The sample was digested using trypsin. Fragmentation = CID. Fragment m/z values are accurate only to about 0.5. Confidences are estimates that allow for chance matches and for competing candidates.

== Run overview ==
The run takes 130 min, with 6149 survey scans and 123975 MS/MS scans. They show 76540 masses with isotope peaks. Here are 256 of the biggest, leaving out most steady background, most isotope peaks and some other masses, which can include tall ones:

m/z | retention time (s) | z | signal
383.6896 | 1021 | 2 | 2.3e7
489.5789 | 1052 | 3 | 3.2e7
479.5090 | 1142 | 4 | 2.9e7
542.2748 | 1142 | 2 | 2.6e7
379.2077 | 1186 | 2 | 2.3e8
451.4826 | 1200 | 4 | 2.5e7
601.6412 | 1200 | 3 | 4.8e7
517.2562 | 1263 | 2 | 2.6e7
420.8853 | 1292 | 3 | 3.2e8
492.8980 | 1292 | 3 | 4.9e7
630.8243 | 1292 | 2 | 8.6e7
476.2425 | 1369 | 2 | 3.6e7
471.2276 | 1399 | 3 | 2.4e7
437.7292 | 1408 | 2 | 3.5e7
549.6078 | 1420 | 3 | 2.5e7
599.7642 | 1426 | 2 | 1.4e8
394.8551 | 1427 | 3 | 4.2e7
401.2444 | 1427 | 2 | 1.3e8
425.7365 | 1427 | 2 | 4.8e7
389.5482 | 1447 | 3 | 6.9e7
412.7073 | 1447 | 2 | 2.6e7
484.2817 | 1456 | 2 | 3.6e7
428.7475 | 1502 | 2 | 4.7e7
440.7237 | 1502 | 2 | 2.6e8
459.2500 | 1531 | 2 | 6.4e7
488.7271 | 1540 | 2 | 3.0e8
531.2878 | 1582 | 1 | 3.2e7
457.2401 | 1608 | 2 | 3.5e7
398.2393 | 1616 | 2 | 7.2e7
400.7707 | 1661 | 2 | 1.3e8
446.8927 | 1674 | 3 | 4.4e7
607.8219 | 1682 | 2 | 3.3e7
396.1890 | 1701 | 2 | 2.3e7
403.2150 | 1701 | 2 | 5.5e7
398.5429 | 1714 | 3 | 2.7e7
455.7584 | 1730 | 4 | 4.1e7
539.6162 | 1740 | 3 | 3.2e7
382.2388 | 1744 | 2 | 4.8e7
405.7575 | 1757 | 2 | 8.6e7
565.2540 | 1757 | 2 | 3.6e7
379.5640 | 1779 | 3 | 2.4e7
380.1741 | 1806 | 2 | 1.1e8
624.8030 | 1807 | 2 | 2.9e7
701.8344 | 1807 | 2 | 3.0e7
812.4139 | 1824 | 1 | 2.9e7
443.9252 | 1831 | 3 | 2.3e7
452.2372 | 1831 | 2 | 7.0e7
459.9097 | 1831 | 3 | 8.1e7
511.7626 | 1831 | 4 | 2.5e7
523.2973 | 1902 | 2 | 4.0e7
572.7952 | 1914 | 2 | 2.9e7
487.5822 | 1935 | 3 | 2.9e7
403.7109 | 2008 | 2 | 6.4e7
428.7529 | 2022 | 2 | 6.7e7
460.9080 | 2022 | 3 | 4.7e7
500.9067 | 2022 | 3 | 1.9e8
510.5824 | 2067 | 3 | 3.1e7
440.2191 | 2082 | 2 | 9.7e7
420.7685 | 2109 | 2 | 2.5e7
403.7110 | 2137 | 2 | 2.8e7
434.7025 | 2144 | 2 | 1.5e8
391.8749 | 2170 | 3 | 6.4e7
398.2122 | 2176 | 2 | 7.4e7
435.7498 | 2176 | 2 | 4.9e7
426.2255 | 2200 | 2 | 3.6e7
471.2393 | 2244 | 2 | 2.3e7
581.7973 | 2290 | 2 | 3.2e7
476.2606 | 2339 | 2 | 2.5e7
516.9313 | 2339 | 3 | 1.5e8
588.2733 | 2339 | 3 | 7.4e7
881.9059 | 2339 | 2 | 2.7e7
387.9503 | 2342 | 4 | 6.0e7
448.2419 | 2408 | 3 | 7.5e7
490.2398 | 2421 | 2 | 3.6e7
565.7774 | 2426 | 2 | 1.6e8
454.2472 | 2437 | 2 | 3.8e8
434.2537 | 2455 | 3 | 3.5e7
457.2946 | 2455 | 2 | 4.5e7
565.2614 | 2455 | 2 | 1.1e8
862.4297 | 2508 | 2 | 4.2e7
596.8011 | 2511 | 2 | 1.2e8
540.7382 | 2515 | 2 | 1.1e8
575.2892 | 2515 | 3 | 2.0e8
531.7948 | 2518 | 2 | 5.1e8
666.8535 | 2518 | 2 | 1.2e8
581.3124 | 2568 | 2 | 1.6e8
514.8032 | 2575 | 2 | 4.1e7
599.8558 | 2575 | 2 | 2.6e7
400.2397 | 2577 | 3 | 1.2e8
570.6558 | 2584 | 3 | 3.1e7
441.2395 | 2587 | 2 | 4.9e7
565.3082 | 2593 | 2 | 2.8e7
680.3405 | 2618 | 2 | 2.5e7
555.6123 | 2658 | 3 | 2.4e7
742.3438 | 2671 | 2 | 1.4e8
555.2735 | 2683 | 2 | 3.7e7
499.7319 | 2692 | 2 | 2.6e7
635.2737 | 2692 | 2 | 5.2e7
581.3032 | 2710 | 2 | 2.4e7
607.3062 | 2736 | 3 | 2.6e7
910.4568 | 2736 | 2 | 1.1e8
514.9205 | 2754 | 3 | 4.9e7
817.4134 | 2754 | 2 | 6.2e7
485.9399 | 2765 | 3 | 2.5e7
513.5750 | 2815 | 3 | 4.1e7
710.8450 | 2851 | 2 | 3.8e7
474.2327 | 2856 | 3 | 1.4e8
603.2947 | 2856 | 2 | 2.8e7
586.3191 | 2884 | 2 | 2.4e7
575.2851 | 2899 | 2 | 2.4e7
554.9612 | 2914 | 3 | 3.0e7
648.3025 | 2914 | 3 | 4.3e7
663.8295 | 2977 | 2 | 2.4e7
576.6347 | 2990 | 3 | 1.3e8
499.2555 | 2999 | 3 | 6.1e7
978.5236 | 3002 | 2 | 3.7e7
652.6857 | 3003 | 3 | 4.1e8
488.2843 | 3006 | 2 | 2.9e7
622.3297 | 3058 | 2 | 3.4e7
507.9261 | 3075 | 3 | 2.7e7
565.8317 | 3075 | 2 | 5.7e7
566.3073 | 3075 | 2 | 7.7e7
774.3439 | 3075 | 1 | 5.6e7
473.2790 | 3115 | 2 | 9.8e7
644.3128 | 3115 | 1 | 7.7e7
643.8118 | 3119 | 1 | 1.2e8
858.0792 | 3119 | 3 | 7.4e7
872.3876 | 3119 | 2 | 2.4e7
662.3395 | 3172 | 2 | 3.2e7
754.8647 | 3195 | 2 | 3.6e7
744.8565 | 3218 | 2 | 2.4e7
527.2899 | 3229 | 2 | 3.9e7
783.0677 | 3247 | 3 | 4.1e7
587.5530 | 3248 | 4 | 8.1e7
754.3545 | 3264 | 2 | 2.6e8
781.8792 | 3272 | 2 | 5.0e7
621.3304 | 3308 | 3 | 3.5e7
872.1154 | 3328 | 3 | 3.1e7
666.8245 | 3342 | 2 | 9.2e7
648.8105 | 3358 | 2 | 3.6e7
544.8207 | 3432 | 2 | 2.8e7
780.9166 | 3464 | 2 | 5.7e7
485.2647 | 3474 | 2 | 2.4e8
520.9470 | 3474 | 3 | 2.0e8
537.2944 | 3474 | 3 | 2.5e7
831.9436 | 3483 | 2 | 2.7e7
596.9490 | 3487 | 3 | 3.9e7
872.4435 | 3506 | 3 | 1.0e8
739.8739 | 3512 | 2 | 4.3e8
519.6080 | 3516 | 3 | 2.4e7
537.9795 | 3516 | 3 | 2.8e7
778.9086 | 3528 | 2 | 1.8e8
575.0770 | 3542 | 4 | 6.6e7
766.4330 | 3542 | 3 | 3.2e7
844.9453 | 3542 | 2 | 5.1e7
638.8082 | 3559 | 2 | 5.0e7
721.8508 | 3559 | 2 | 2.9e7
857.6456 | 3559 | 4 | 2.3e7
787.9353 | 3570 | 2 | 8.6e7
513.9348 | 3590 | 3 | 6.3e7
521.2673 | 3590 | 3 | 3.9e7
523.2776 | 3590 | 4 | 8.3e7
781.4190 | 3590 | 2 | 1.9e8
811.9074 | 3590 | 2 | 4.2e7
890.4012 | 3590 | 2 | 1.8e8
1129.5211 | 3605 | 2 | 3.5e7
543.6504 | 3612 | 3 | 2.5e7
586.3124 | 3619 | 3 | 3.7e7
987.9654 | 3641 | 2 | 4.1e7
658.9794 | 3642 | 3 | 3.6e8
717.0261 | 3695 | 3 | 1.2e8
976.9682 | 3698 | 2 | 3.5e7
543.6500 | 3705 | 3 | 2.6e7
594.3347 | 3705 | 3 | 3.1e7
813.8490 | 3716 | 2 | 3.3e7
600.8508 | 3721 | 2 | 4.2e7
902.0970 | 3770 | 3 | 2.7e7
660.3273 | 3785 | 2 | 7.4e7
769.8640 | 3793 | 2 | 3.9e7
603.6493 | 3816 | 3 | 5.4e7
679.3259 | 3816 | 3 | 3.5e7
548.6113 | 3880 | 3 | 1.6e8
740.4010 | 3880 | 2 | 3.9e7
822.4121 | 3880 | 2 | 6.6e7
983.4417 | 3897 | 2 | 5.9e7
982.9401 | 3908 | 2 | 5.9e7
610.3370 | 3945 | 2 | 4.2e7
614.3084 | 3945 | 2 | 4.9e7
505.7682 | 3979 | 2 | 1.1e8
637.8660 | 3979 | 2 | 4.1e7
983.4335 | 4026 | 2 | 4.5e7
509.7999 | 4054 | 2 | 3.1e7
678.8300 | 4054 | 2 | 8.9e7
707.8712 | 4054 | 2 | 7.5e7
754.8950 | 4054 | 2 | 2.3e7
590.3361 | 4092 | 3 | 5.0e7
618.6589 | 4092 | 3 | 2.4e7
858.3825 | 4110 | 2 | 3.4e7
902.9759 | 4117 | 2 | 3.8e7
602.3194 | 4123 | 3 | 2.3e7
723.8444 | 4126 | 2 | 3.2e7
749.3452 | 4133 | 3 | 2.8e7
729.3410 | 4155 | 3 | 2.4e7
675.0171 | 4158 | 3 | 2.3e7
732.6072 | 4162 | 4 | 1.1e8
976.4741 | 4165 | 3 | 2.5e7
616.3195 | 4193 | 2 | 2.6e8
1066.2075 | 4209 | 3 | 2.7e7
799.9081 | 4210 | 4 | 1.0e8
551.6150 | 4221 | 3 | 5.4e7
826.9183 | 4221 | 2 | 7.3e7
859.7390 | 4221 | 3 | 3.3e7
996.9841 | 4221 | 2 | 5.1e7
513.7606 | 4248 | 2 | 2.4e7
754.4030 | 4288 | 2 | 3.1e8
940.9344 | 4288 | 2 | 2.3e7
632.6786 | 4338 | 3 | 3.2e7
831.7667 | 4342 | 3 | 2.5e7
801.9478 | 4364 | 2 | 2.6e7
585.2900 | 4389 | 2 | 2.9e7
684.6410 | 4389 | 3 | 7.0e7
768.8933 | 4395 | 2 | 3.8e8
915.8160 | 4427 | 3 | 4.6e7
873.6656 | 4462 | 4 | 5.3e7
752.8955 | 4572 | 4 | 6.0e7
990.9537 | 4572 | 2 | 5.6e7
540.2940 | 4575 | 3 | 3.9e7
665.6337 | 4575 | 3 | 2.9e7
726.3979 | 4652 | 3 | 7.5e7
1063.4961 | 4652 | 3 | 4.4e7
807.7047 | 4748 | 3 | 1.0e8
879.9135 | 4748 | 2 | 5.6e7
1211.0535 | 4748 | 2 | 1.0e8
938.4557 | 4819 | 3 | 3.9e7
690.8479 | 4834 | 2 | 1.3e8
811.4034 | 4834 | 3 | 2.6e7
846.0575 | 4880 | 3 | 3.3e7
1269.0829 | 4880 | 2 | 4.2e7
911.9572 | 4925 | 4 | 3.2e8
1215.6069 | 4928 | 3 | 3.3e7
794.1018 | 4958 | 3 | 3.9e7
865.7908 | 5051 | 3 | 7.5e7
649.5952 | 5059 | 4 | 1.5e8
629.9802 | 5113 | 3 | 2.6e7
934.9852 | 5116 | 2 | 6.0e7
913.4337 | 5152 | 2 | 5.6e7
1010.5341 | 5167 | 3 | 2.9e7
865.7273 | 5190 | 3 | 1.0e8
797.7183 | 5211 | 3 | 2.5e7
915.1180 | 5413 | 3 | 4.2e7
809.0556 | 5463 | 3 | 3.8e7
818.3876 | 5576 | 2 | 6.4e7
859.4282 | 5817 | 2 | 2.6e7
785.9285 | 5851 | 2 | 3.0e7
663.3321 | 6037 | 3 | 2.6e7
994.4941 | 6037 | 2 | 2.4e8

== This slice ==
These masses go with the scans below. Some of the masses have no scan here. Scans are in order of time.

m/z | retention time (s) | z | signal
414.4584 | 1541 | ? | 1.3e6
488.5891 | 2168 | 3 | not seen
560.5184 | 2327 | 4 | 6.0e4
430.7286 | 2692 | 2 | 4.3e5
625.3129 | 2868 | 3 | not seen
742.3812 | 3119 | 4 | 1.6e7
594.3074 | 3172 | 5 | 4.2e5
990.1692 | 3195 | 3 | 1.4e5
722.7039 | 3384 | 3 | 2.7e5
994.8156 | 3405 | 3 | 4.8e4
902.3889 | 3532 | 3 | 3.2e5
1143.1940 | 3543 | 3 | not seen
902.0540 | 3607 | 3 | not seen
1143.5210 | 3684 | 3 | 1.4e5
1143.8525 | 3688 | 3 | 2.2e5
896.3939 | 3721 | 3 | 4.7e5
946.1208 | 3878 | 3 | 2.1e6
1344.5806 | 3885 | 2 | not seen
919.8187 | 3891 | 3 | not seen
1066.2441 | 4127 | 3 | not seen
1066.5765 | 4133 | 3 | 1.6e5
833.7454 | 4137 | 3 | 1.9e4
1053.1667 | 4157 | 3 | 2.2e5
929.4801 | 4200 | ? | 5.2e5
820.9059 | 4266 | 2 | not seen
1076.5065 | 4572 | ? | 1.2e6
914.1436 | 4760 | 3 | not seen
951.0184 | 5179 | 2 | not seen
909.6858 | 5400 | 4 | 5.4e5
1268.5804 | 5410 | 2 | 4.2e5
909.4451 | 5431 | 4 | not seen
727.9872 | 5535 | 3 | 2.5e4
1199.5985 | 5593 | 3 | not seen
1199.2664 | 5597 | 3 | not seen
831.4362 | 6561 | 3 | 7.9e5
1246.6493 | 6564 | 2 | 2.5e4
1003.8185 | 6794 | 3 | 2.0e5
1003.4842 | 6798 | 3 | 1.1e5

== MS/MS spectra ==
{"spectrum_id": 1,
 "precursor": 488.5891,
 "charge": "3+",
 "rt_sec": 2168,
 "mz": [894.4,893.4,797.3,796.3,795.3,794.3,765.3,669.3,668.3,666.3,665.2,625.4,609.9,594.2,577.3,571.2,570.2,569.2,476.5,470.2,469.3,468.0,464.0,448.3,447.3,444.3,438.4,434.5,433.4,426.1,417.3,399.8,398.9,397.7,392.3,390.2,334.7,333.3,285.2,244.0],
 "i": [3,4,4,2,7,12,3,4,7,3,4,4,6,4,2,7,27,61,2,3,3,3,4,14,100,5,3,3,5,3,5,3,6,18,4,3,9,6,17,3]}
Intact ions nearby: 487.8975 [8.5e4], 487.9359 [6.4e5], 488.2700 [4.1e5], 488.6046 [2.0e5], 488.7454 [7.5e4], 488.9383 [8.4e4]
Proposed sequence: LR[+0.9840]EHGAEVPTEPK, 0.40
Fragment matches:
244.0 → y2
397.7 → b7^2+
447.3 → b8^2+
594.2 → b5
665.2 → b6
794.3 → b7
795.3 → b7 iso1
893.4 → b8
894.4 → b8 iso1

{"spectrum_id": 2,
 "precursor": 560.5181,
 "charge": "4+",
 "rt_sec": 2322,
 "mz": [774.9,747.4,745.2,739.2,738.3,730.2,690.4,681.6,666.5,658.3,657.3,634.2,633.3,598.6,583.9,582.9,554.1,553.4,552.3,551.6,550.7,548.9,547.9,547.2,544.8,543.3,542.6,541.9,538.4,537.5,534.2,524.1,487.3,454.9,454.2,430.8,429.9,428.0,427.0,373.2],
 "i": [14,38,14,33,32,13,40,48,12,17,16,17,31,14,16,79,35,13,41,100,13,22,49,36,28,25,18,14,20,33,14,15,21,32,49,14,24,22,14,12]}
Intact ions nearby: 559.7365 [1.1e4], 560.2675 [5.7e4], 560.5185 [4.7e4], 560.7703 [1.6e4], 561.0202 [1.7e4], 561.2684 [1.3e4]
Proposed sequence: KLGEMWNNTAADDKQPYEK with an M+1 precursor, 0.40
Fragment matches:
373.2 → b6^2+
487.3 → b8^2+
547.2 → y9^2+
582.9 → y10^2+
633.3 → y11^2+
666.5 → b12^2+ or y17^3+
690.4 → y12^2+
745.2 → b6
747.4 → y13^2+

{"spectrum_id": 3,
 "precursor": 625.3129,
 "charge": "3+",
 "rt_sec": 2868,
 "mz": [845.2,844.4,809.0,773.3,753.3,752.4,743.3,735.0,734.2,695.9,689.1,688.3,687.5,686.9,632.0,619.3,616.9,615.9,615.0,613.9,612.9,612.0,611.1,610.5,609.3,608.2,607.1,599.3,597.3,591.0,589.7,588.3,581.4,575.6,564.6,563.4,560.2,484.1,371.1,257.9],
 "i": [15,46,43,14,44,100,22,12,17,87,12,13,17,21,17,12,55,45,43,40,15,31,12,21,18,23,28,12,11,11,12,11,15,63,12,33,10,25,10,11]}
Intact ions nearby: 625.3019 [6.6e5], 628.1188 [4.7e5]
Proposed sequence: GEALLQTPECEIKEEGK, 0.90
Fragment matches:
257.9 → b3
371.1 → b4
484.1 → b5
563.4 → y15^3+
581.4 → y10^2+
619.3 → precursor-18^3+
632.0 → y11^2+
695.9 → y12^2+
752.4 → y13^2+
809.0 → y14^2+
844.4 → y15^2+

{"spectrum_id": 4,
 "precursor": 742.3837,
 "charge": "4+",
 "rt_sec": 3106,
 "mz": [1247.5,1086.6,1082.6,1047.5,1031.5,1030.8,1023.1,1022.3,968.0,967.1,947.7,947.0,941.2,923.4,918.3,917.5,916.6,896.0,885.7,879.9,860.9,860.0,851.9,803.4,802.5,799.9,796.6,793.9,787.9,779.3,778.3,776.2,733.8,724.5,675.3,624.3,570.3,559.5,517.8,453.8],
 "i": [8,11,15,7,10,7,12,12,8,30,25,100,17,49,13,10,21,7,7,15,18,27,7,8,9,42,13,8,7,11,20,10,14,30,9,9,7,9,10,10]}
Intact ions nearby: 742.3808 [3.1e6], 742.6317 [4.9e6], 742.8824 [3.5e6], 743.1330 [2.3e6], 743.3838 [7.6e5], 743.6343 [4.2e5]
Proposed sequence: KALQEAHQQTLDDLQAEEDKVNTLTK, 0.99
Fragment matches:
453.8 → b8^2+
517.8 → b9^2+
570.3 → b5
624.3 → b6-17 or y11^2+
675.3 → y6
776.2 → y20^3+
778.3 → b7
779.3 → b7 iso1
796.6 → b14^2+
799.9 → y21^3+
802.5 → y14^2+
860.0 → y15^2+
885.7 → y23^3+
896.0 → b16^2+
916.6 → y16^2+
918.3 → y8
923.4 → y24^3+
947.0 → y25^3+
967.1 → y17^2+
1047.5 → y9
1082.6 → b19^2+
1247.5 → y11

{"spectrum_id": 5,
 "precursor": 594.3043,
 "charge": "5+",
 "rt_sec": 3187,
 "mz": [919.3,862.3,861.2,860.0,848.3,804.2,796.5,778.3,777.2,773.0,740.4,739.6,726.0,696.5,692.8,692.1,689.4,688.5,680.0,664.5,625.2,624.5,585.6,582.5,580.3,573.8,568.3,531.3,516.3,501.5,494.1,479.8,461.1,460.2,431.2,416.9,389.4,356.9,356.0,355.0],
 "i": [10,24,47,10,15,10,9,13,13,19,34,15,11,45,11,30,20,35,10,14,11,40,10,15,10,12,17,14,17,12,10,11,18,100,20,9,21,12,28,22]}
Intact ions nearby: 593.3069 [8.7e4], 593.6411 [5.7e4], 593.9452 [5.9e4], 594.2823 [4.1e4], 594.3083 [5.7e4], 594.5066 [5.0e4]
Proposed sequence: KALQEAHQQ[+0.9840]TLDDLQAEEDKVNTLTK, 0.15; alternatively KALQEAHQ[+0.9840]QTLDDLQAEEDKVNTLTK, 0.15; alternatively KALQ[+0.9840]EAHQQTLDDLQAEEDKVNTLTK, 0.10; alternatively KALQEAHQQTLDDLQAEEDKVN[+0.9840]TLTK, 0.05
The peaks do not settle the modification site.
Fragment matches (top candidate):
460.2 → y8^2+
624.5 → y11^2+
740.4 → b13^2+
860.0 → y15^2+
861.2 → b15^2+

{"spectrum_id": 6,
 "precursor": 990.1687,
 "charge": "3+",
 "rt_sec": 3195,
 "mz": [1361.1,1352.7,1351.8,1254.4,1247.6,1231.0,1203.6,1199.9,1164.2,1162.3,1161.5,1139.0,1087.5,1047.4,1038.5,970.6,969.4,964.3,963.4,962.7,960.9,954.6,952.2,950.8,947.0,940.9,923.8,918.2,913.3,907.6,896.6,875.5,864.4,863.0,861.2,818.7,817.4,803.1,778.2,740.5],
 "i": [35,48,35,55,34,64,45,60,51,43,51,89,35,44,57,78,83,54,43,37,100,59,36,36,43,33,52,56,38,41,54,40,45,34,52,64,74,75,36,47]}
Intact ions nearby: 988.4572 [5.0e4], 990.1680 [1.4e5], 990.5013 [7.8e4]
Proposed sequence: no peptide assigned

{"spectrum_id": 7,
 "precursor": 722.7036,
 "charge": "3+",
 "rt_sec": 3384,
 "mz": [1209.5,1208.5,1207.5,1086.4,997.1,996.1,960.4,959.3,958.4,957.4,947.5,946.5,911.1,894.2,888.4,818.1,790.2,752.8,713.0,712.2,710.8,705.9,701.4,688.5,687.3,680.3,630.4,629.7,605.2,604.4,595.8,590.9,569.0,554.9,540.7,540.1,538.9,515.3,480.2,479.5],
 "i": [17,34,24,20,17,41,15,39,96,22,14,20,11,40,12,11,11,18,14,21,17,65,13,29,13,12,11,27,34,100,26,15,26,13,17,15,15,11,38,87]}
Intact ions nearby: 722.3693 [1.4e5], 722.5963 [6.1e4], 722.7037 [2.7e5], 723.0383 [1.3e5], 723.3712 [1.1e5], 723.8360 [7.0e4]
Proposed sequence: GGLHTVAVMNVGAPAAGMN[+0.9840]AAVR with an M+1 precursor, 0.75
Fragment matches:
515.3 → y11^2+
540.7 → b11^2+
569.0 → b12^2+
604.4 → b13^2+
688.5 → b15^2+
752.8 → b17^2+
790.2 → y8
818.1 → b18^2+
911.1 → b20^2+
946.5 → b21^2+
958.4 → y10
959.3 → y10 iso1
996.1 → b22^2+
1086.4 → y12
1207.5 → b13

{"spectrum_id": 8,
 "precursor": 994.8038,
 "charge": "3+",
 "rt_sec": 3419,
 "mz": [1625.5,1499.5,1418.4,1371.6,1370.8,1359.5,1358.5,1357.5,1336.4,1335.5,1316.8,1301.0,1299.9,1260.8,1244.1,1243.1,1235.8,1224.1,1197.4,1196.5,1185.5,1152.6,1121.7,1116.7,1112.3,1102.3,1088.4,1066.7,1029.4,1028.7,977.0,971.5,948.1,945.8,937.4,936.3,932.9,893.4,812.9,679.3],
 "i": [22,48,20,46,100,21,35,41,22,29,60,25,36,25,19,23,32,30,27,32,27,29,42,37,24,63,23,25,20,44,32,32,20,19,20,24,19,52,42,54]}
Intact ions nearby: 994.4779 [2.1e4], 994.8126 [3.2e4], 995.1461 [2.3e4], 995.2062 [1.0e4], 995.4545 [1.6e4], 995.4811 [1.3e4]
Proposed sequence: LQAALDNEAGGRPAMEPGN[+0.9840]GSLDLGGDAAGR with an M+1 precursor, 0.80; alternatively LQ[+0.9840]AALDNEAGGRPAMEPGN[+0.9840]GSLDLGGDAAGR, 0.10
Fragment matches (top candidate):
679.3 → y15^2+
812.9 → b16^2+
893.4 → y19^2+
971.5 → y20^2+
1028.7 → y22^2+
1088.4 → y12
1185.5 → y25^2+ or y13-18
1196.5 → b12
1197.4 → b12 iso1
1243.1 → y26^2+
1299.9 → y27^2+
1335.5 → y28^2+
1357.5 → y15
1358.5 → y15 iso1
1370.8 → y29^2+

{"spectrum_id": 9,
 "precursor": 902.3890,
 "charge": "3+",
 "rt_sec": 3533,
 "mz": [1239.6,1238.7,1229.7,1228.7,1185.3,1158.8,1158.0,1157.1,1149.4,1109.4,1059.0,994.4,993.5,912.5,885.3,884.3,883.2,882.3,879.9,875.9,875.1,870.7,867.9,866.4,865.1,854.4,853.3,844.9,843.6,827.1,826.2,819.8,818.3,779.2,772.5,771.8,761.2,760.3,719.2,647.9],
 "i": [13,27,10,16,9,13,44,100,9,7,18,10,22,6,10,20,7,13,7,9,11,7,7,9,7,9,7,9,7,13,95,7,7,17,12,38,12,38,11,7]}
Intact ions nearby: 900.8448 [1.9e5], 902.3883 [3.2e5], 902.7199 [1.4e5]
Proposed sequence: VEYPVMYSTDPEN[+0.9840]GHM[+15.9949]FNC[+57.0215]IQR with an M+1 precursor, 0.65; alternatively VEYPVMYSTDPENGHM[+15.9949]FN[+0.9840]C[+57.0215]IQR with an M+1 precursor, 0.15
Fragment matches (top candidate):
719.2 → b6
760.3 → y12^2+
771.8 → y19^3+
826.2 → y20^3+
854.4 → a7
882.3 → b7
883.2 → b7 iso1
993.5 → y16^2+
1059.0 → y17^2+
1157.1 → y19^2+
1185.3 → b10
1238.7 → y20^2+

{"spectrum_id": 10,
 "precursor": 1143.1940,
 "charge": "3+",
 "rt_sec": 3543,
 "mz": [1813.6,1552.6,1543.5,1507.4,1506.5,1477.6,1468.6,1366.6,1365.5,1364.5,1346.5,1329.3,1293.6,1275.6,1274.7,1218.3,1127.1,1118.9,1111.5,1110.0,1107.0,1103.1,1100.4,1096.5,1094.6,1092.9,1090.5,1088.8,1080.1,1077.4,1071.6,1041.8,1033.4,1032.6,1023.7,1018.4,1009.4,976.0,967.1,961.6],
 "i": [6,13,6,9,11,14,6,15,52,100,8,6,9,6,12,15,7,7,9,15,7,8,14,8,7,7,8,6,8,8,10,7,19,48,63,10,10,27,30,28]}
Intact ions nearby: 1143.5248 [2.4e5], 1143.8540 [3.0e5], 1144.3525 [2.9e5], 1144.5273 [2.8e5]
Proposed sequence: ESEKENYLSEHC[+57.0215]PPLHIPGSMSEVQELC[+57.0215]K, 0.90
Fragment matches:
961.6 → y17^2+
976.0 → b16^2+
1023.7 → b17-18^2+
1032.6 → b17^2+
1100.4 → b19-18^2+ or y28^3+
1110.0 → y19^2+
1218.3 → y21^2+
1274.7 → y22^2+
1364.5 → y12
1365.5 → y12 iso1
1468.6 → y25-18^2+
1477.6 → y13
1506.5 → b12
1507.4 → b12 iso1
1552.6 → b27-17^2+ or b27-18^2+
1813.6 → b15

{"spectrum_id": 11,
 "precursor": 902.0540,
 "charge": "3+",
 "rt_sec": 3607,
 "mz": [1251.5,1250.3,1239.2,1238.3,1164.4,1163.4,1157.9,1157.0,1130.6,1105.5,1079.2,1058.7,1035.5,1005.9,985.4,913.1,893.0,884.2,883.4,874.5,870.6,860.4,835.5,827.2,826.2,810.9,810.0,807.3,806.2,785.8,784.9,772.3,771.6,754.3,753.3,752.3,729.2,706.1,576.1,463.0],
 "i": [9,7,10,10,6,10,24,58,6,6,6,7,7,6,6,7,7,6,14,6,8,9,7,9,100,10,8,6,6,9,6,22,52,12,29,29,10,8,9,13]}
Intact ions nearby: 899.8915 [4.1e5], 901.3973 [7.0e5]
Proposed sequence: VEYPVM[+15.9949]YSTDPEN[+0.9840]GHMFNC[+57.0215]IQR, 0.65; alternatively VEYPVM[+15.9949]YSTDPENGHMFN[+0.9840]C[+57.0215]IQR, 0.15
The peaks do not settle the modification site.
Fragment matches (top candidate):
576.1 → y4
752.3 → y12^2+
772.3 → b13^2+
810.0 → y13^2+
826.2 → y20^3+
1105.5 → y8
1157.0 → y19^2+
1238.3 → y20^2+

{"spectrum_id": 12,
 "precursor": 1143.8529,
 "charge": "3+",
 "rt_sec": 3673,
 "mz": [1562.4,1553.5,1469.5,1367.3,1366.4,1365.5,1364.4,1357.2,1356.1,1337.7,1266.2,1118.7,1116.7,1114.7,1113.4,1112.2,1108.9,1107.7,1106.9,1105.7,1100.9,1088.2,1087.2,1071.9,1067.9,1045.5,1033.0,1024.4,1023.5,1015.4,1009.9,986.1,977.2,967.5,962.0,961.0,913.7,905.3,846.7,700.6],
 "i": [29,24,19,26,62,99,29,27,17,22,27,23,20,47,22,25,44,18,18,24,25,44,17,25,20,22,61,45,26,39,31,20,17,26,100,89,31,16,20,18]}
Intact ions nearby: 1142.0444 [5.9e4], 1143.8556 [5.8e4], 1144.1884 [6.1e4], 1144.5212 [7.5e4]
Proposed sequence: ESEKEN[+0.9840]YLSEHC[+57.0215]PPLHIPGSMSEVQELC[+57.0215]K with an M+1 precursor, 0.45; alternatively ESEKENYLSEHC[+57.0215]PPLHIPGSMSEVQ[+0.9840]ELC[+57.0215]K with an M+1 precursor, 0.10
Fragment matches (top candidate):
905.3 → y7
961.0 → b25^3+
962.0 → y17^2+
967.5 → b16-18^2+
986.1 → y25^3+
1033.0 → b17^2+
1071.9 → y27^3+
1356.1 → y23^2+
1364.4 → y12

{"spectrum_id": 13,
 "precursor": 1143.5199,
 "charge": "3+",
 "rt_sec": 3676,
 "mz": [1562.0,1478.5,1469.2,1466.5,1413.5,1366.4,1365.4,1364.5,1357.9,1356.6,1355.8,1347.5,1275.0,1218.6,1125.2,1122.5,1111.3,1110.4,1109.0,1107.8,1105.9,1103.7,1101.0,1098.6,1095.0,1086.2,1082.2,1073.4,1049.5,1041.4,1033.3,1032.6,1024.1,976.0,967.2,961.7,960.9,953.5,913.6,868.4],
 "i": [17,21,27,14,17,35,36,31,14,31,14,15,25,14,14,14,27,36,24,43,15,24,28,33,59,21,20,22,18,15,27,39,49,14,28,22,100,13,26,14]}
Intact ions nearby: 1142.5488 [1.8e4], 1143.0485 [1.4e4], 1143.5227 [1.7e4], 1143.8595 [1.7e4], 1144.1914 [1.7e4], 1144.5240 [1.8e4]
Against scan 10, the neutral mass is about 0.98 Da heavier. Shared peaks include that scan's b16^2+, b17^2+, y19^2+ and y22^2+.
Proposed sequence: ESEKENYLSEHC[+57.0215]PPLHIPGSMSEVQ[+0.9840]ELC[+57.0215]K, 0.75
Fragment matches:
913.6 → y16^2+
960.9 → b25^3+
976.0 → b16^2+
1032.6 → b17^2+
1095.0 → b28^3+
1110.4 → y19^2+
1218.6 → b21^2+ or y21^2+
1275.0 → y22^2+
1356.6 → y23^2+
1365.4 → y12
1366.4 → y12 iso1
1478.5 → y25^2+ or y13
1562.0 → b27^2+

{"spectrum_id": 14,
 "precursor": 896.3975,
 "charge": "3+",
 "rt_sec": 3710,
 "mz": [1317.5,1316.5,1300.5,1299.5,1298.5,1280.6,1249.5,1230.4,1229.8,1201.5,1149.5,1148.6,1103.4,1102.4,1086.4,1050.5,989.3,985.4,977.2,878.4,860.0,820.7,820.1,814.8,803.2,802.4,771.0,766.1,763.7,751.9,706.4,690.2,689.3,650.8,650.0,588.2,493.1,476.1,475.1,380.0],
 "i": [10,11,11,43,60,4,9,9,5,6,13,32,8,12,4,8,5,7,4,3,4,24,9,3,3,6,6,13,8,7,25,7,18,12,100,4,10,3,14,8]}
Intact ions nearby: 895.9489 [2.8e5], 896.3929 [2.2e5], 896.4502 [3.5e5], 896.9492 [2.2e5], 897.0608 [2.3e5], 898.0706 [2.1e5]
Proposed sequence: VEYPVMYSTDPENGHMFNC[+57.0215]IQR, 0.90
Fragment matches:
588.2 → b5
706.4 → b12^2+
751.9 → y12^2+
766.1 → y19^3+
820.7 → y20^3+
860.0 → y14^2+
985.4 → y16^2+
1050.5 → y17^2+
1148.6 → y19^2+
1230.4 → y20^2+

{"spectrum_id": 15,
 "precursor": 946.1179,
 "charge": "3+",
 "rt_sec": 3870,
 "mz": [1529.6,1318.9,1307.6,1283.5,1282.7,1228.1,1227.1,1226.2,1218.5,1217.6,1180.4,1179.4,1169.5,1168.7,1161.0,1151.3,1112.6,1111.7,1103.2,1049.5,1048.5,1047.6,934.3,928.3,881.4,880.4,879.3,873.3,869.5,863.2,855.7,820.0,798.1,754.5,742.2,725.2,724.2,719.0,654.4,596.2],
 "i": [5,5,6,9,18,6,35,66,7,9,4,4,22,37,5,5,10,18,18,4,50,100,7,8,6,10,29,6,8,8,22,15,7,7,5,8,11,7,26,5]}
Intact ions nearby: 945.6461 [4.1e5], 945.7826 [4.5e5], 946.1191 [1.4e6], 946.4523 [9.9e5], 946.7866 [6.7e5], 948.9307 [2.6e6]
Proposed sequence: EAALN[+0.9840]NQPMQVMAEPSNEPAPALFHK with an M+1 precursor, 0.85
Fragment matches:
596.2 → b6-18
654.4 → y12^2+
719.0 → y13^2+
724.2 → b7-18
742.2 → b7
754.5 → y14^2+
820.0 → y15^2+
855.7 → y23^3+
869.5 → y16^2+
879.3 → y24^3+
1047.6 → y19^2+
1111.7 → y20^2+
1168.7 → y21^2+
1180.4 → b11-17
1226.2 → y22^2+
1282.7 → y23^2+
1307.6 → y12

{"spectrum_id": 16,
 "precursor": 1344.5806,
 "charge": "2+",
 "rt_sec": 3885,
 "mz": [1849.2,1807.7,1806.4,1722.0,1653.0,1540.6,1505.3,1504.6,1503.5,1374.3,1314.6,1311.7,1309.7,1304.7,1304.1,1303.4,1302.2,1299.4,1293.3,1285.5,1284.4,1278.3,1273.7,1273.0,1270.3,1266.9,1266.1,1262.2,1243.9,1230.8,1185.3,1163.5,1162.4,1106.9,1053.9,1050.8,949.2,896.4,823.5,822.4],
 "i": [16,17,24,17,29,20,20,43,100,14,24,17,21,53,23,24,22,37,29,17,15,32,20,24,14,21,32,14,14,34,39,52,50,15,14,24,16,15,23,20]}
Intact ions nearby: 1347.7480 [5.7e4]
Proposed sequence: VEYPVMYSTDPEN[+0.9840]GHMFNC[+57.0215]IQR, 0.35; alternatively VEYPVMYSTDPENGHMFN[+0.9840]C[+57.0215]IQR, 0.10; alternatively VEYPVMYSTDPENGHMFNC[+57.0215]IQ[+0.9840]R, 0.05
The peaks do not settle the modification site.
Fragment matches (top candidate):
1050.8 → y17^2+
1162.4 → y9
1185.3 → b10
1230.8 → y20^2+
1503.5 → y12
1504.6 → y12 iso1
1806.4 → y15

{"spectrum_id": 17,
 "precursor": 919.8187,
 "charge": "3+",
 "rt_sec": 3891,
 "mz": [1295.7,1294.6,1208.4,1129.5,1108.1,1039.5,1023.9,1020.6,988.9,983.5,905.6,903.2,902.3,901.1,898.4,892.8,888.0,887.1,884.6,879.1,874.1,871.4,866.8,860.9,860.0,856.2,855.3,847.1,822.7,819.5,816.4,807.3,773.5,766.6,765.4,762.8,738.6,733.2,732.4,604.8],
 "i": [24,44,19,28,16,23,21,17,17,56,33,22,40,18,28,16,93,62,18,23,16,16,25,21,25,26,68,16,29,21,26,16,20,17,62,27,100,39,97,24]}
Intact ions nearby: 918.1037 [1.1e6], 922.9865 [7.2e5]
Proposed sequence: QVEALGLATGVSPAPGTPSPPPAATVTDR, 0.90
Fragment matches:
604.8 → y12^2+
732.4 → y15^2+
816.4 → y17^2+
860.0 → y18^2+
988.9 → y21^2+
1023.9 → y22^2+
1039.5 → b11
1208.4 → y12
1294.6 → b14
1295.7 → b14 iso1

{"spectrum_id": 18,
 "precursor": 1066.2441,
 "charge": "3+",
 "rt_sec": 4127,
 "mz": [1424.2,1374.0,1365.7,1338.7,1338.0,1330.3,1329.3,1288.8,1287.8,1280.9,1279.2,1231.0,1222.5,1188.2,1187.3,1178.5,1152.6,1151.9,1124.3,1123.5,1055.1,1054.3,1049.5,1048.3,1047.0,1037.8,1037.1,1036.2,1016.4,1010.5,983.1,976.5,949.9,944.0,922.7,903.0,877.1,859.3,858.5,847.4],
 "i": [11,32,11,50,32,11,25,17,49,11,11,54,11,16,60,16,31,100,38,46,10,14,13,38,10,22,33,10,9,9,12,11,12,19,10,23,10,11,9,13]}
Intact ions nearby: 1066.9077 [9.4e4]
Proposed sequence: YSVTATNSAGTATENLSVIVLEKPGPPVGPVK, 0.90
Fragment matches:
847.4 → y9
983.1 → y30^3+
1037.1 → y20^2+
1047.0 → b21^2+
1123.5 → y22^2+
1151.9 → y23^2+
1187.3 → y24^2+
1231.0 → y25^2+
1287.8 → y26^2+
1338.7 → y27^2+
1374.0 → y28^2+
1424.2 → y29^2+

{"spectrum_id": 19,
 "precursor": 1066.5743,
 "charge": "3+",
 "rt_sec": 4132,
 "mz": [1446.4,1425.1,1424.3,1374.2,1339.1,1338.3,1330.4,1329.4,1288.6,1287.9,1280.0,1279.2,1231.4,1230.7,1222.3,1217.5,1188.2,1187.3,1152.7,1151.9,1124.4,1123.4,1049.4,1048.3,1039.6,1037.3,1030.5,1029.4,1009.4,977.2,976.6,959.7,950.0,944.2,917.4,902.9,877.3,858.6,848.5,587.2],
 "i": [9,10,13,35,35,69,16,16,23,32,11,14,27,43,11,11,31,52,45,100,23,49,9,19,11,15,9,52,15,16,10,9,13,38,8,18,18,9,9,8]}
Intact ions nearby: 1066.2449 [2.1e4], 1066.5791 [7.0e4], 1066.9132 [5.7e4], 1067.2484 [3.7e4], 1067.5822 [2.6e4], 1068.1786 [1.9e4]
Proposed sequence: YSVTATNSAGTATENLSVIVLEKPGPPVGPVK with an M+1 precursor, 0.90
Fragment matches:
877.3 → b9-18
950.0 → y29^3+
1037.3 → y20^2+
1123.4 → y22^2+
1151.9 → y23^2+
1187.3 → y24^2+
1217.5 → y12
1230.7 → y25^2+
1287.9 → y26^2+
1329.4 → y27-18^2+
1338.3 → y27^2+
1374.2 → y28^2+
1424.3 → y29^2+

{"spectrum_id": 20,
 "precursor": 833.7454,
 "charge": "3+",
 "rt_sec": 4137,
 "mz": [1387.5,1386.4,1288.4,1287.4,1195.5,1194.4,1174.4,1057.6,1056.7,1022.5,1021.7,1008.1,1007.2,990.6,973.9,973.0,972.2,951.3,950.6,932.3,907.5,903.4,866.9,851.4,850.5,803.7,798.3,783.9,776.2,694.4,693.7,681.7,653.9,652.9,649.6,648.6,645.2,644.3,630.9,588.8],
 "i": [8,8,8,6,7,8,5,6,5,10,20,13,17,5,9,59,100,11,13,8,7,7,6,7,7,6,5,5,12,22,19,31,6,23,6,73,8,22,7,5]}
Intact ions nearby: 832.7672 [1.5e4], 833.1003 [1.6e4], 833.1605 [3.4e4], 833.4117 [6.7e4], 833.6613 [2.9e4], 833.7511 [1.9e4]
Proposed sequence: none found

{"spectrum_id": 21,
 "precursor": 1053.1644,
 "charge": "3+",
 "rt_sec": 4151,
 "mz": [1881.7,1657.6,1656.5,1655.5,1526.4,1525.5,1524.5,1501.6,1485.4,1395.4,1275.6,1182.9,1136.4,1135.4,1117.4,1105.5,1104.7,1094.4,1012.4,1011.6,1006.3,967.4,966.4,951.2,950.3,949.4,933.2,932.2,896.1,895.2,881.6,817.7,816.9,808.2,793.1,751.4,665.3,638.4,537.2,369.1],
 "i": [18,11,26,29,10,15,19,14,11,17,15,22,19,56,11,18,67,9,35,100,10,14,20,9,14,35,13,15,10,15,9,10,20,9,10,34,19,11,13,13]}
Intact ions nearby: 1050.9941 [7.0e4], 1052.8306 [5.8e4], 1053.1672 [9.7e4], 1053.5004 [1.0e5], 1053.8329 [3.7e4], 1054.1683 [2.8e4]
Proposed sequence: VSAENEYGVGEPYEMPEPIVATEQPAPPR with an M+1 precursor, 0.90
Fragment matches:
369.1 → y3
537.2 → y5
638.4 → y12^2+
665.3 → y6
751.4 → y14^2+
793.1 → b7
816.9 → y15^2+
881.6 → y16^2+
932.2 → b17-18^2+ or b9-17
949.4 → b9
950.3 → b9 iso1
966.4 → y9
967.4 → y9 iso1
1006.3 → b10
1011.6 → y18^2+
1104.7 → y20^2+
1117.4 → b11-18
1135.4 → b11
1136.4 → b11 iso1
1182.9 → y22^2+
1275.6 → y12
1395.4 → b13
1485.4 → y27^2+
1501.6 → y14
1524.5 → b14
1525.5 → b14 iso1
1655.5 → b15
1656.5 → b15 iso1
1881.7 → b17

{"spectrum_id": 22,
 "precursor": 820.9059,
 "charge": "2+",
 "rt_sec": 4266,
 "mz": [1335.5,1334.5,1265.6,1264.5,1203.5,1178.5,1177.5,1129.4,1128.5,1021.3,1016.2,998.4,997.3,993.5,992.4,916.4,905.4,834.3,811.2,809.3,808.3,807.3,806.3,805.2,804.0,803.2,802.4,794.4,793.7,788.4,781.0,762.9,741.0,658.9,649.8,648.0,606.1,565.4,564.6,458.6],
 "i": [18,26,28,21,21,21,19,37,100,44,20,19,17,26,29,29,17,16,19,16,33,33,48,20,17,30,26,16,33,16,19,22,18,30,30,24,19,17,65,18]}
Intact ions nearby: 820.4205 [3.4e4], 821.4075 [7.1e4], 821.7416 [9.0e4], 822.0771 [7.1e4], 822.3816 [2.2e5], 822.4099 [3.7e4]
Proposed sequence: no confident match

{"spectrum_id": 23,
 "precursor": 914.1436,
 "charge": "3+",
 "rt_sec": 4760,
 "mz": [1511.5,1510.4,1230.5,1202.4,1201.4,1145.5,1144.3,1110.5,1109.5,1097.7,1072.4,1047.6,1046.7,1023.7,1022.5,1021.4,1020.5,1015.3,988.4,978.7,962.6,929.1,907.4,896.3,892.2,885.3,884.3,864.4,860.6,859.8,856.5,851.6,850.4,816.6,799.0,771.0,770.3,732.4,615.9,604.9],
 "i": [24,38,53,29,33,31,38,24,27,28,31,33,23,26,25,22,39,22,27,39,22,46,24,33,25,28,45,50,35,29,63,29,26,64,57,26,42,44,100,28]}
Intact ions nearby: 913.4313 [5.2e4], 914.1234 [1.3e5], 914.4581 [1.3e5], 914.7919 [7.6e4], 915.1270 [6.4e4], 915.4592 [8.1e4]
Compared with scan 17, this peptide measures about 17.03 Da lighter. Recurring here: that scan's y12^2+, y15^2+, y17^2+ and y18^2+. Moved by the same mass: that scan's b11 to 1022.5.
Proposed sequence: [-17.0265]-QVEALGLATGVSPAPGTPSPPPAATVTDR, 0.90
Fragment matches:
604.9 → y12^2+
732.4 → y15^2+
816.6 → y17^2+
859.8 → y18^2+
907.4 → b20^2+
988.4 → y21^2+
1022.5 → b11
1109.5 → b12
1110.5 → b12 iso1
1201.4 → y26^2+

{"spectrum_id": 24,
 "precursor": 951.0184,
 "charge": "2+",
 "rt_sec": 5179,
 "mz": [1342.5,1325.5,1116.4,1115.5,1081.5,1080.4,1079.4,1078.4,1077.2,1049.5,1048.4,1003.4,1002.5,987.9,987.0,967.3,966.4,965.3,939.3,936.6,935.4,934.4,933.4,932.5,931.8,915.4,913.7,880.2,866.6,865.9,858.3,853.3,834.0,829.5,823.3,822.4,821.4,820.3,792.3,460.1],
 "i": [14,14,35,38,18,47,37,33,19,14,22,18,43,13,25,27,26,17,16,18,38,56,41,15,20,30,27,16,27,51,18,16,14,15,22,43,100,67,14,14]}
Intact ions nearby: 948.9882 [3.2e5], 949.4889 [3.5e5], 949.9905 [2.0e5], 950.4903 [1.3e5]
Proposed sequence: LELSDNIISGGLEVLAEK with an M+1 precursor, 0.45
Fragment matches:
460.1 → y4
829.5 → y16^2+
858.3 → y8
880.2 → b8-18
915.4 → y9
967.3 → b9-18
1002.5 → y10
1003.4 → y10 iso1
1115.5 → y11
1342.5 → y13

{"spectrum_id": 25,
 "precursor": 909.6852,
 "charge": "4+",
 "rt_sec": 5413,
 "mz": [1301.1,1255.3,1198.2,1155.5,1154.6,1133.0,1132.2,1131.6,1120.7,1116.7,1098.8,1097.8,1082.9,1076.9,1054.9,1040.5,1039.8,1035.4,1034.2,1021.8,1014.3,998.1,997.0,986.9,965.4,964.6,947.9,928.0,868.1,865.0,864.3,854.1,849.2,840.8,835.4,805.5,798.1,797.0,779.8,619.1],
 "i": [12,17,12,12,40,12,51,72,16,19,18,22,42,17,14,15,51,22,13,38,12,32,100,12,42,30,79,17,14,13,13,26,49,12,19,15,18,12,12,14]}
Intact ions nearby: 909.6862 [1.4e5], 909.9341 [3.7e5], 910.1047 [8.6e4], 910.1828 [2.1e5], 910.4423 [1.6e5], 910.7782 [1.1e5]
Proposed sequence: KIEFEQFLPMMQAISN[+0.9840]N[+0.9840]KDQGGYEDFVEGLR, 0.40; alternatively KIEFEQFLPMMQAISN[+0.9840]NKDQ[+0.9840]GGYEDFVEGLR, 0.30; alternatively KIEFEQFLPMMQAISNN[+0.9840]KDQ[+0.9840]GGYEDFVEGLR, 0.15; alternatively KIEFEQFLPMMQAISN[+0.9840]NKDQGGYEDFVEGLR with an M+1 precursor, 0.05
Fragment matches (top candidate):
835.4 → y7
854.1 → b14^2+
864.3 → y15^2+
964.6 → y8
965.4 → y17^2+
1021.8 → y18^2+ or b26^3+
1035.4 → b8
1054.9 → b27^3+
1076.9 → b18^2+
1132.2 → y29^3+
1154.6 → b30^3+
1198.2 → b20^2+
1255.3 → b22^2+
1301.1 → y23^2+

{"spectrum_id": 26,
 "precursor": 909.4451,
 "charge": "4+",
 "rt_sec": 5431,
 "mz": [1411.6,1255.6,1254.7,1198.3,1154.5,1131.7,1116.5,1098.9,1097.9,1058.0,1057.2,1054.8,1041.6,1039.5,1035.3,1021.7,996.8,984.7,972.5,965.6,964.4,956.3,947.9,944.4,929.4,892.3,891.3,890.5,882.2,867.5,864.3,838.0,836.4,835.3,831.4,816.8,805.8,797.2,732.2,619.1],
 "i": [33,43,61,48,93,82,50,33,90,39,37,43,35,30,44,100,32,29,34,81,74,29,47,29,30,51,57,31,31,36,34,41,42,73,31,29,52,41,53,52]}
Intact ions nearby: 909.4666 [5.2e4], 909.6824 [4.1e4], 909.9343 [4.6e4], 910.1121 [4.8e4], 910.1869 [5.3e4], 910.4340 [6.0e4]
Proposed sequence: KIEFEQFLPMMQAISNNKDQGGYEDFVEGLR with an M+1 precursor, 0.35; alternatively KIEFEQFLPMMQAISNN[+0.9840]KDQGGYEDFVEGLR, 0.20; alternatively KIEFEQFLPMMQAISNNKDQ[+0.9840]GGYEDFVEGLR, 0.15; alternatively KIEFEQFLPMMQAISN[+0.9840]NKDQGGYEDFVEGLR, 0.10
Fragment matches (top candidate):
835.3 → y7
836.4 → y7 iso1
864.3 → y15^2+
956.3 → y17-17^2+
964.4 → y8 or y17^2+
1035.3 → b8
1039.5 → y27^3+
1131.7 → y29^3+

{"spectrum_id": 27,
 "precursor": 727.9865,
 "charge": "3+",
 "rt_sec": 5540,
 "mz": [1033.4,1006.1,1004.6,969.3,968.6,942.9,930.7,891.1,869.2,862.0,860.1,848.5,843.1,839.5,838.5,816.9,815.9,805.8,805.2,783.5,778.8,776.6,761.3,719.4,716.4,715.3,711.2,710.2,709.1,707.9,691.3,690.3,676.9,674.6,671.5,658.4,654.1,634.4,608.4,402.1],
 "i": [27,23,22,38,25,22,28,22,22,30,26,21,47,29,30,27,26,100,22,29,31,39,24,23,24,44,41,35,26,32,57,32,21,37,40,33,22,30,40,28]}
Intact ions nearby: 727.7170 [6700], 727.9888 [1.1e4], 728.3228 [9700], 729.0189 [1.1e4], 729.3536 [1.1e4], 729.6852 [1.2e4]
Proposed sequence: not identified

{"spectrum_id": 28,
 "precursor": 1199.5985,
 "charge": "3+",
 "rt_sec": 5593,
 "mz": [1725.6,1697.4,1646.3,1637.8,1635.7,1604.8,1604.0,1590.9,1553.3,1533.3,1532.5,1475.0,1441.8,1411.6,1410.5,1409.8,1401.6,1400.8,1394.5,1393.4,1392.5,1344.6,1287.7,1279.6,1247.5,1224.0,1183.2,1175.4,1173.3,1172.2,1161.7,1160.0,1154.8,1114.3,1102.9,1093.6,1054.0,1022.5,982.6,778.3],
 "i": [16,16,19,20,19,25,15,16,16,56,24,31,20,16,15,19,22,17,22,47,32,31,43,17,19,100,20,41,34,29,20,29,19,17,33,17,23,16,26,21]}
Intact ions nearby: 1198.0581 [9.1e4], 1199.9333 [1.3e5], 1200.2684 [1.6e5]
Proposed sequence: ASMVPSTYHSVSPPGYTILDVDANAMLFVGGLTGK with an M+1 precursor, 0.70; alternatively ASMVPSTYHSVSPPGYTILDVDAN[+0.9840]AMLFVGGLTGK, 0.15
The 1 Da shift has two readings: isotope or deamidation.
Fragment matches (top candidate):
778.3 → y8
1022.5 → y10
1093.6 → y11
1102.9 → y32^3+
1160.0 → b22^2+
1175.4 → y23^2+
1247.5 → b12
1287.7 → b25^2+
1344.6 → b13
1393.4 → y14
1394.5 → y14 iso1
1400.8 → b27-18^2+
1409.8 → b27^2+
1441.8 → b14
1532.5 → b29^2+
1604.0 → y31^2+
1646.3 → b32^2+
1725.6 → b34^2+

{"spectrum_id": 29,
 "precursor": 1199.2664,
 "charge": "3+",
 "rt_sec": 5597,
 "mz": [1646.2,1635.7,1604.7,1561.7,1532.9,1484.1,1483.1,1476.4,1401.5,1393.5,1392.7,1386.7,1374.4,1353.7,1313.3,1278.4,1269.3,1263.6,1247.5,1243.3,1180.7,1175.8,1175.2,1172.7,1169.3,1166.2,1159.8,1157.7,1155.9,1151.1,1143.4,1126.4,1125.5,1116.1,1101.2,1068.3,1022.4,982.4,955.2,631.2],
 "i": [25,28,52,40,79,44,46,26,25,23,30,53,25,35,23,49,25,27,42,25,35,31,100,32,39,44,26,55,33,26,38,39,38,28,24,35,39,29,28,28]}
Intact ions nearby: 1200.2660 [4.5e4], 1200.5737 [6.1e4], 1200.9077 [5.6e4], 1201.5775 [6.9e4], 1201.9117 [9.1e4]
Proposed sequence: ASMVPSTYHSVSPPGYTILDVDANAMLFVGGLTGK, 0.90
Fragment matches:
631.2 → y7
1022.4 → y10
1126.4 → y22^2+
1159.8 → b22^2+
1175.2 → y23^2+
1175.8 → y34^3+
1247.5 → b12
1278.4 → y13
1483.1 → b28^2+
1532.9 → b29^2+
1561.7 → b30^2+
1604.7 → y31^2+
1646.2 → b32^2+

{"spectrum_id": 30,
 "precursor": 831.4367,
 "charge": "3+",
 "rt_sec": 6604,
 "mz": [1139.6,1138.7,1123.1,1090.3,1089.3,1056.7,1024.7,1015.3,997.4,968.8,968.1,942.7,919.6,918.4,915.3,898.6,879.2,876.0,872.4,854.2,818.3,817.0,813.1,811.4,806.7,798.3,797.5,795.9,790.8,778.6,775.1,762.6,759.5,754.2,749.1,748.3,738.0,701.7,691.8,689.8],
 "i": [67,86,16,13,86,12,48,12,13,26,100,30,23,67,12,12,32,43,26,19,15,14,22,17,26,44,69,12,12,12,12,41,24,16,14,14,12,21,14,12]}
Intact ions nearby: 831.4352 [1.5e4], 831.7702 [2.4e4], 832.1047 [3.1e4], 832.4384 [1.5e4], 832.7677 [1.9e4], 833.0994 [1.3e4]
Proposed sequence: SEVELVQIVIDGVNYLVDCEKK, 0.90
Fragment matches:
691.8 → y12^2+ or b13^2+
748.3 → y13^2+ or b14^2+
898.6 → b8
918.4 → y16^2+
968.1 → y17^2+
997.4 → y8 or b9
1024.7 → y18^2+
1089.3 → y19^2+
1138.7 → y20^2+

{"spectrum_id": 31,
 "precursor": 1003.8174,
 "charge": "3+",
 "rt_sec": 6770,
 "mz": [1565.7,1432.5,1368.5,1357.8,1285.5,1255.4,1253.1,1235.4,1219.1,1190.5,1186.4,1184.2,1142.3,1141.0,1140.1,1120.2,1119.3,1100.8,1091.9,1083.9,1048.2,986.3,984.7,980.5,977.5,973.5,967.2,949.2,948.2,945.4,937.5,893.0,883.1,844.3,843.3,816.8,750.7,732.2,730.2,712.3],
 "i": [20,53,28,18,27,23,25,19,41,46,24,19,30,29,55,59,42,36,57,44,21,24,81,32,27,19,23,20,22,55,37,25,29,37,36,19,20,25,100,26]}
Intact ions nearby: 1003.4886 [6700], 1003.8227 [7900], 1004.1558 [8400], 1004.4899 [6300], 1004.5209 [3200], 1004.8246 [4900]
Proposed sequence: DNNPVVMLENELMYGVAFELPAEAQSK with an M+1 precursor, 0.90
Fragment matches:
712.3 → y7-18
730.2 → y7
750.7 → b13^2+
843.3 → y8
883.1 → b8
945.4 → b17^2+
1083.9 → b19^2+
1119.3 → y10
1120.2 → y20^2+
1140.1 → b20^2+
1190.5 → y11
1235.4 → y22^2+
1255.4 → b11
1368.5 → b12

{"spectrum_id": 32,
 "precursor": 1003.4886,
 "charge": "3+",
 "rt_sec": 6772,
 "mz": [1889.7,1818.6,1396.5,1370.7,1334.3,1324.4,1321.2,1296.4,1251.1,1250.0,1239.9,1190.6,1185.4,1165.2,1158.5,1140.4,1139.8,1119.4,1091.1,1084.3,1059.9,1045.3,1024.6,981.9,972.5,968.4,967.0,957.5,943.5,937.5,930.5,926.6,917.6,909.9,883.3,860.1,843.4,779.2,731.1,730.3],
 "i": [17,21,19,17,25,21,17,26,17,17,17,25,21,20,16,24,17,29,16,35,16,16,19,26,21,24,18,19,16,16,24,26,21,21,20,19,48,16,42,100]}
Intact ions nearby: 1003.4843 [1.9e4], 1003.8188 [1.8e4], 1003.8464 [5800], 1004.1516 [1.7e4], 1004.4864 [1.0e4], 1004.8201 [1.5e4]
Proposed sequence: DNNPVVMLENELMYGVAFELPAEAQSK, 0.90
Fragment matches:
730.3 → y7
731.1 → y7 iso1
843.4 → y8
883.3 → b8
909.9 → b16^2+
972.5 → y9
1119.4 → y10
1140.4 → b20^2+
1185.4 → y21^2+
1190.6 → y11
1324.4 → b24^2+ or y24-18^2+
1889.7 → b17

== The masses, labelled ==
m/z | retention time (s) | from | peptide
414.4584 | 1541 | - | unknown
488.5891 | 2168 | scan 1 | LR[+0.9840]EHGAEVPTEPK (only a guess)
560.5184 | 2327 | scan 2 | KLGEMWNNTAADDKQPYEK with an M+1 precursor (only a guess)
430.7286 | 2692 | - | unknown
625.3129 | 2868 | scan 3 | GEALLQTPECEIKEEGK
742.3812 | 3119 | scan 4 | KALQEAHQQTLDDLQAEEDKVNTLTK
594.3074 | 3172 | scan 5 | KALQEAHQQ[+0.9840]TLDDLQAEEDKVNTLTK (only a guess)
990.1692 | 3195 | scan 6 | unknown
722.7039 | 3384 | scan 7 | GGLHTVAVMNVGAPAAGMN[+0.9840]AAVR with an M+1 precursor (uncertain)
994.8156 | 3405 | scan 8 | LQAALDNEAGGRPAMEPGN[+0.9840]GSLDLGGDAAGR with an M+1 precursor (modification uncertain)
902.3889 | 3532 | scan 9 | VEYPVMYSTDPEN[+0.9840]GHM[+15.9949]FNC[+57.0215]IQR with an M+1 precursor (uncertain)
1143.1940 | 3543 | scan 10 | ESEKENYLSEHC[+57.0215]PPLHIPGSMSEVQELC[+57.0215]K
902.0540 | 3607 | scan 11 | VEYPVM[+15.9949]YSTDPEN[+0.9840]GHMFNC[+57.0215]IQR (uncertain)
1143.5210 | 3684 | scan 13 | ESEKENYLSEHC[+57.0215]PPLHIPGSMSEVQ[+0.9840]ELC[+57.0215]K (uncertain)
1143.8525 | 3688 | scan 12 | ESEKEN[+0.9840]YLSEHC[+57.0215]PPLHIPGSMSEVQELC[+57.0215]K with an M+1 precursor (only a guess)
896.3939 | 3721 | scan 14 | VEYPVMYSTDPENGHMFNC[+57.0215]IQR
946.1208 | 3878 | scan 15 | EAALN[+0.9840]NQPMQVMAEPSNEPAPALFHK with an M+1 precursor
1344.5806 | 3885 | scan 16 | VEYPVMYSTDPEN[+0.9840]GHMFNC[+57.0215]IQR (only a guess)
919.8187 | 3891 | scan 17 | QVEALGLATGVSPAPGTPSPPPAATVTDR
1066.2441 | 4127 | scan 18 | YSVTATNSAGTATENLSVIVLEKPGPPVGPVK
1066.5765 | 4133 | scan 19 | YSVTATNSAGTATENLSVIVLEKPGPPVGPVK with an M+1 precursor
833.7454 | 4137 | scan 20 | unknown
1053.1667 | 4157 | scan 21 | VSAENEYGVGEPYEMPEPIVATEQPAPPR with an M+1 precursor
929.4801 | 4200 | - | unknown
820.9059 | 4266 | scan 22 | unknown
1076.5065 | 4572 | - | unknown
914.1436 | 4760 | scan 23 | [-17.0265]-QVEALGLATGVSPAPGTPSPPPAATVTDR
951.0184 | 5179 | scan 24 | LELSDNIISGGLEVLAEK with an M+1 precursor (only a guess)
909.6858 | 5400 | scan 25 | KIEFEQFLPMMQAISN[+0.9840]N[+0.9840]KDQGGYEDFVEGLR (modification uncertain)
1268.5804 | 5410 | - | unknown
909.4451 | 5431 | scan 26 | KIEFEQFLPMMQAISNNKDQGGYEDFVEGLR with an M+1 precursor (modification uncertain)
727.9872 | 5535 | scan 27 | unknown
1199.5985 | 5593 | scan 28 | ASMVPSTYHSVSPPGYTILDVDANAMLFVGGLTGK with an M+1 precursor (uncertain)
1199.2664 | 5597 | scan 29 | ASMVPSTYHSVSPPGYTILDVDANAMLFVGGLTGK
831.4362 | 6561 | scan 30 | SEVELVQIVIDGVNYLVDCEKK
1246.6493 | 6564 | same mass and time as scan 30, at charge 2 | SEVELVQIVIDGVNYLVDCEKK
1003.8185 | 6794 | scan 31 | DNNPVVMLENELMYGVAFELPAEAQSK with an M+1 precursor
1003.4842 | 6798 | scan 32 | DNNPVVMLENELMYGVAFELPAEAQSK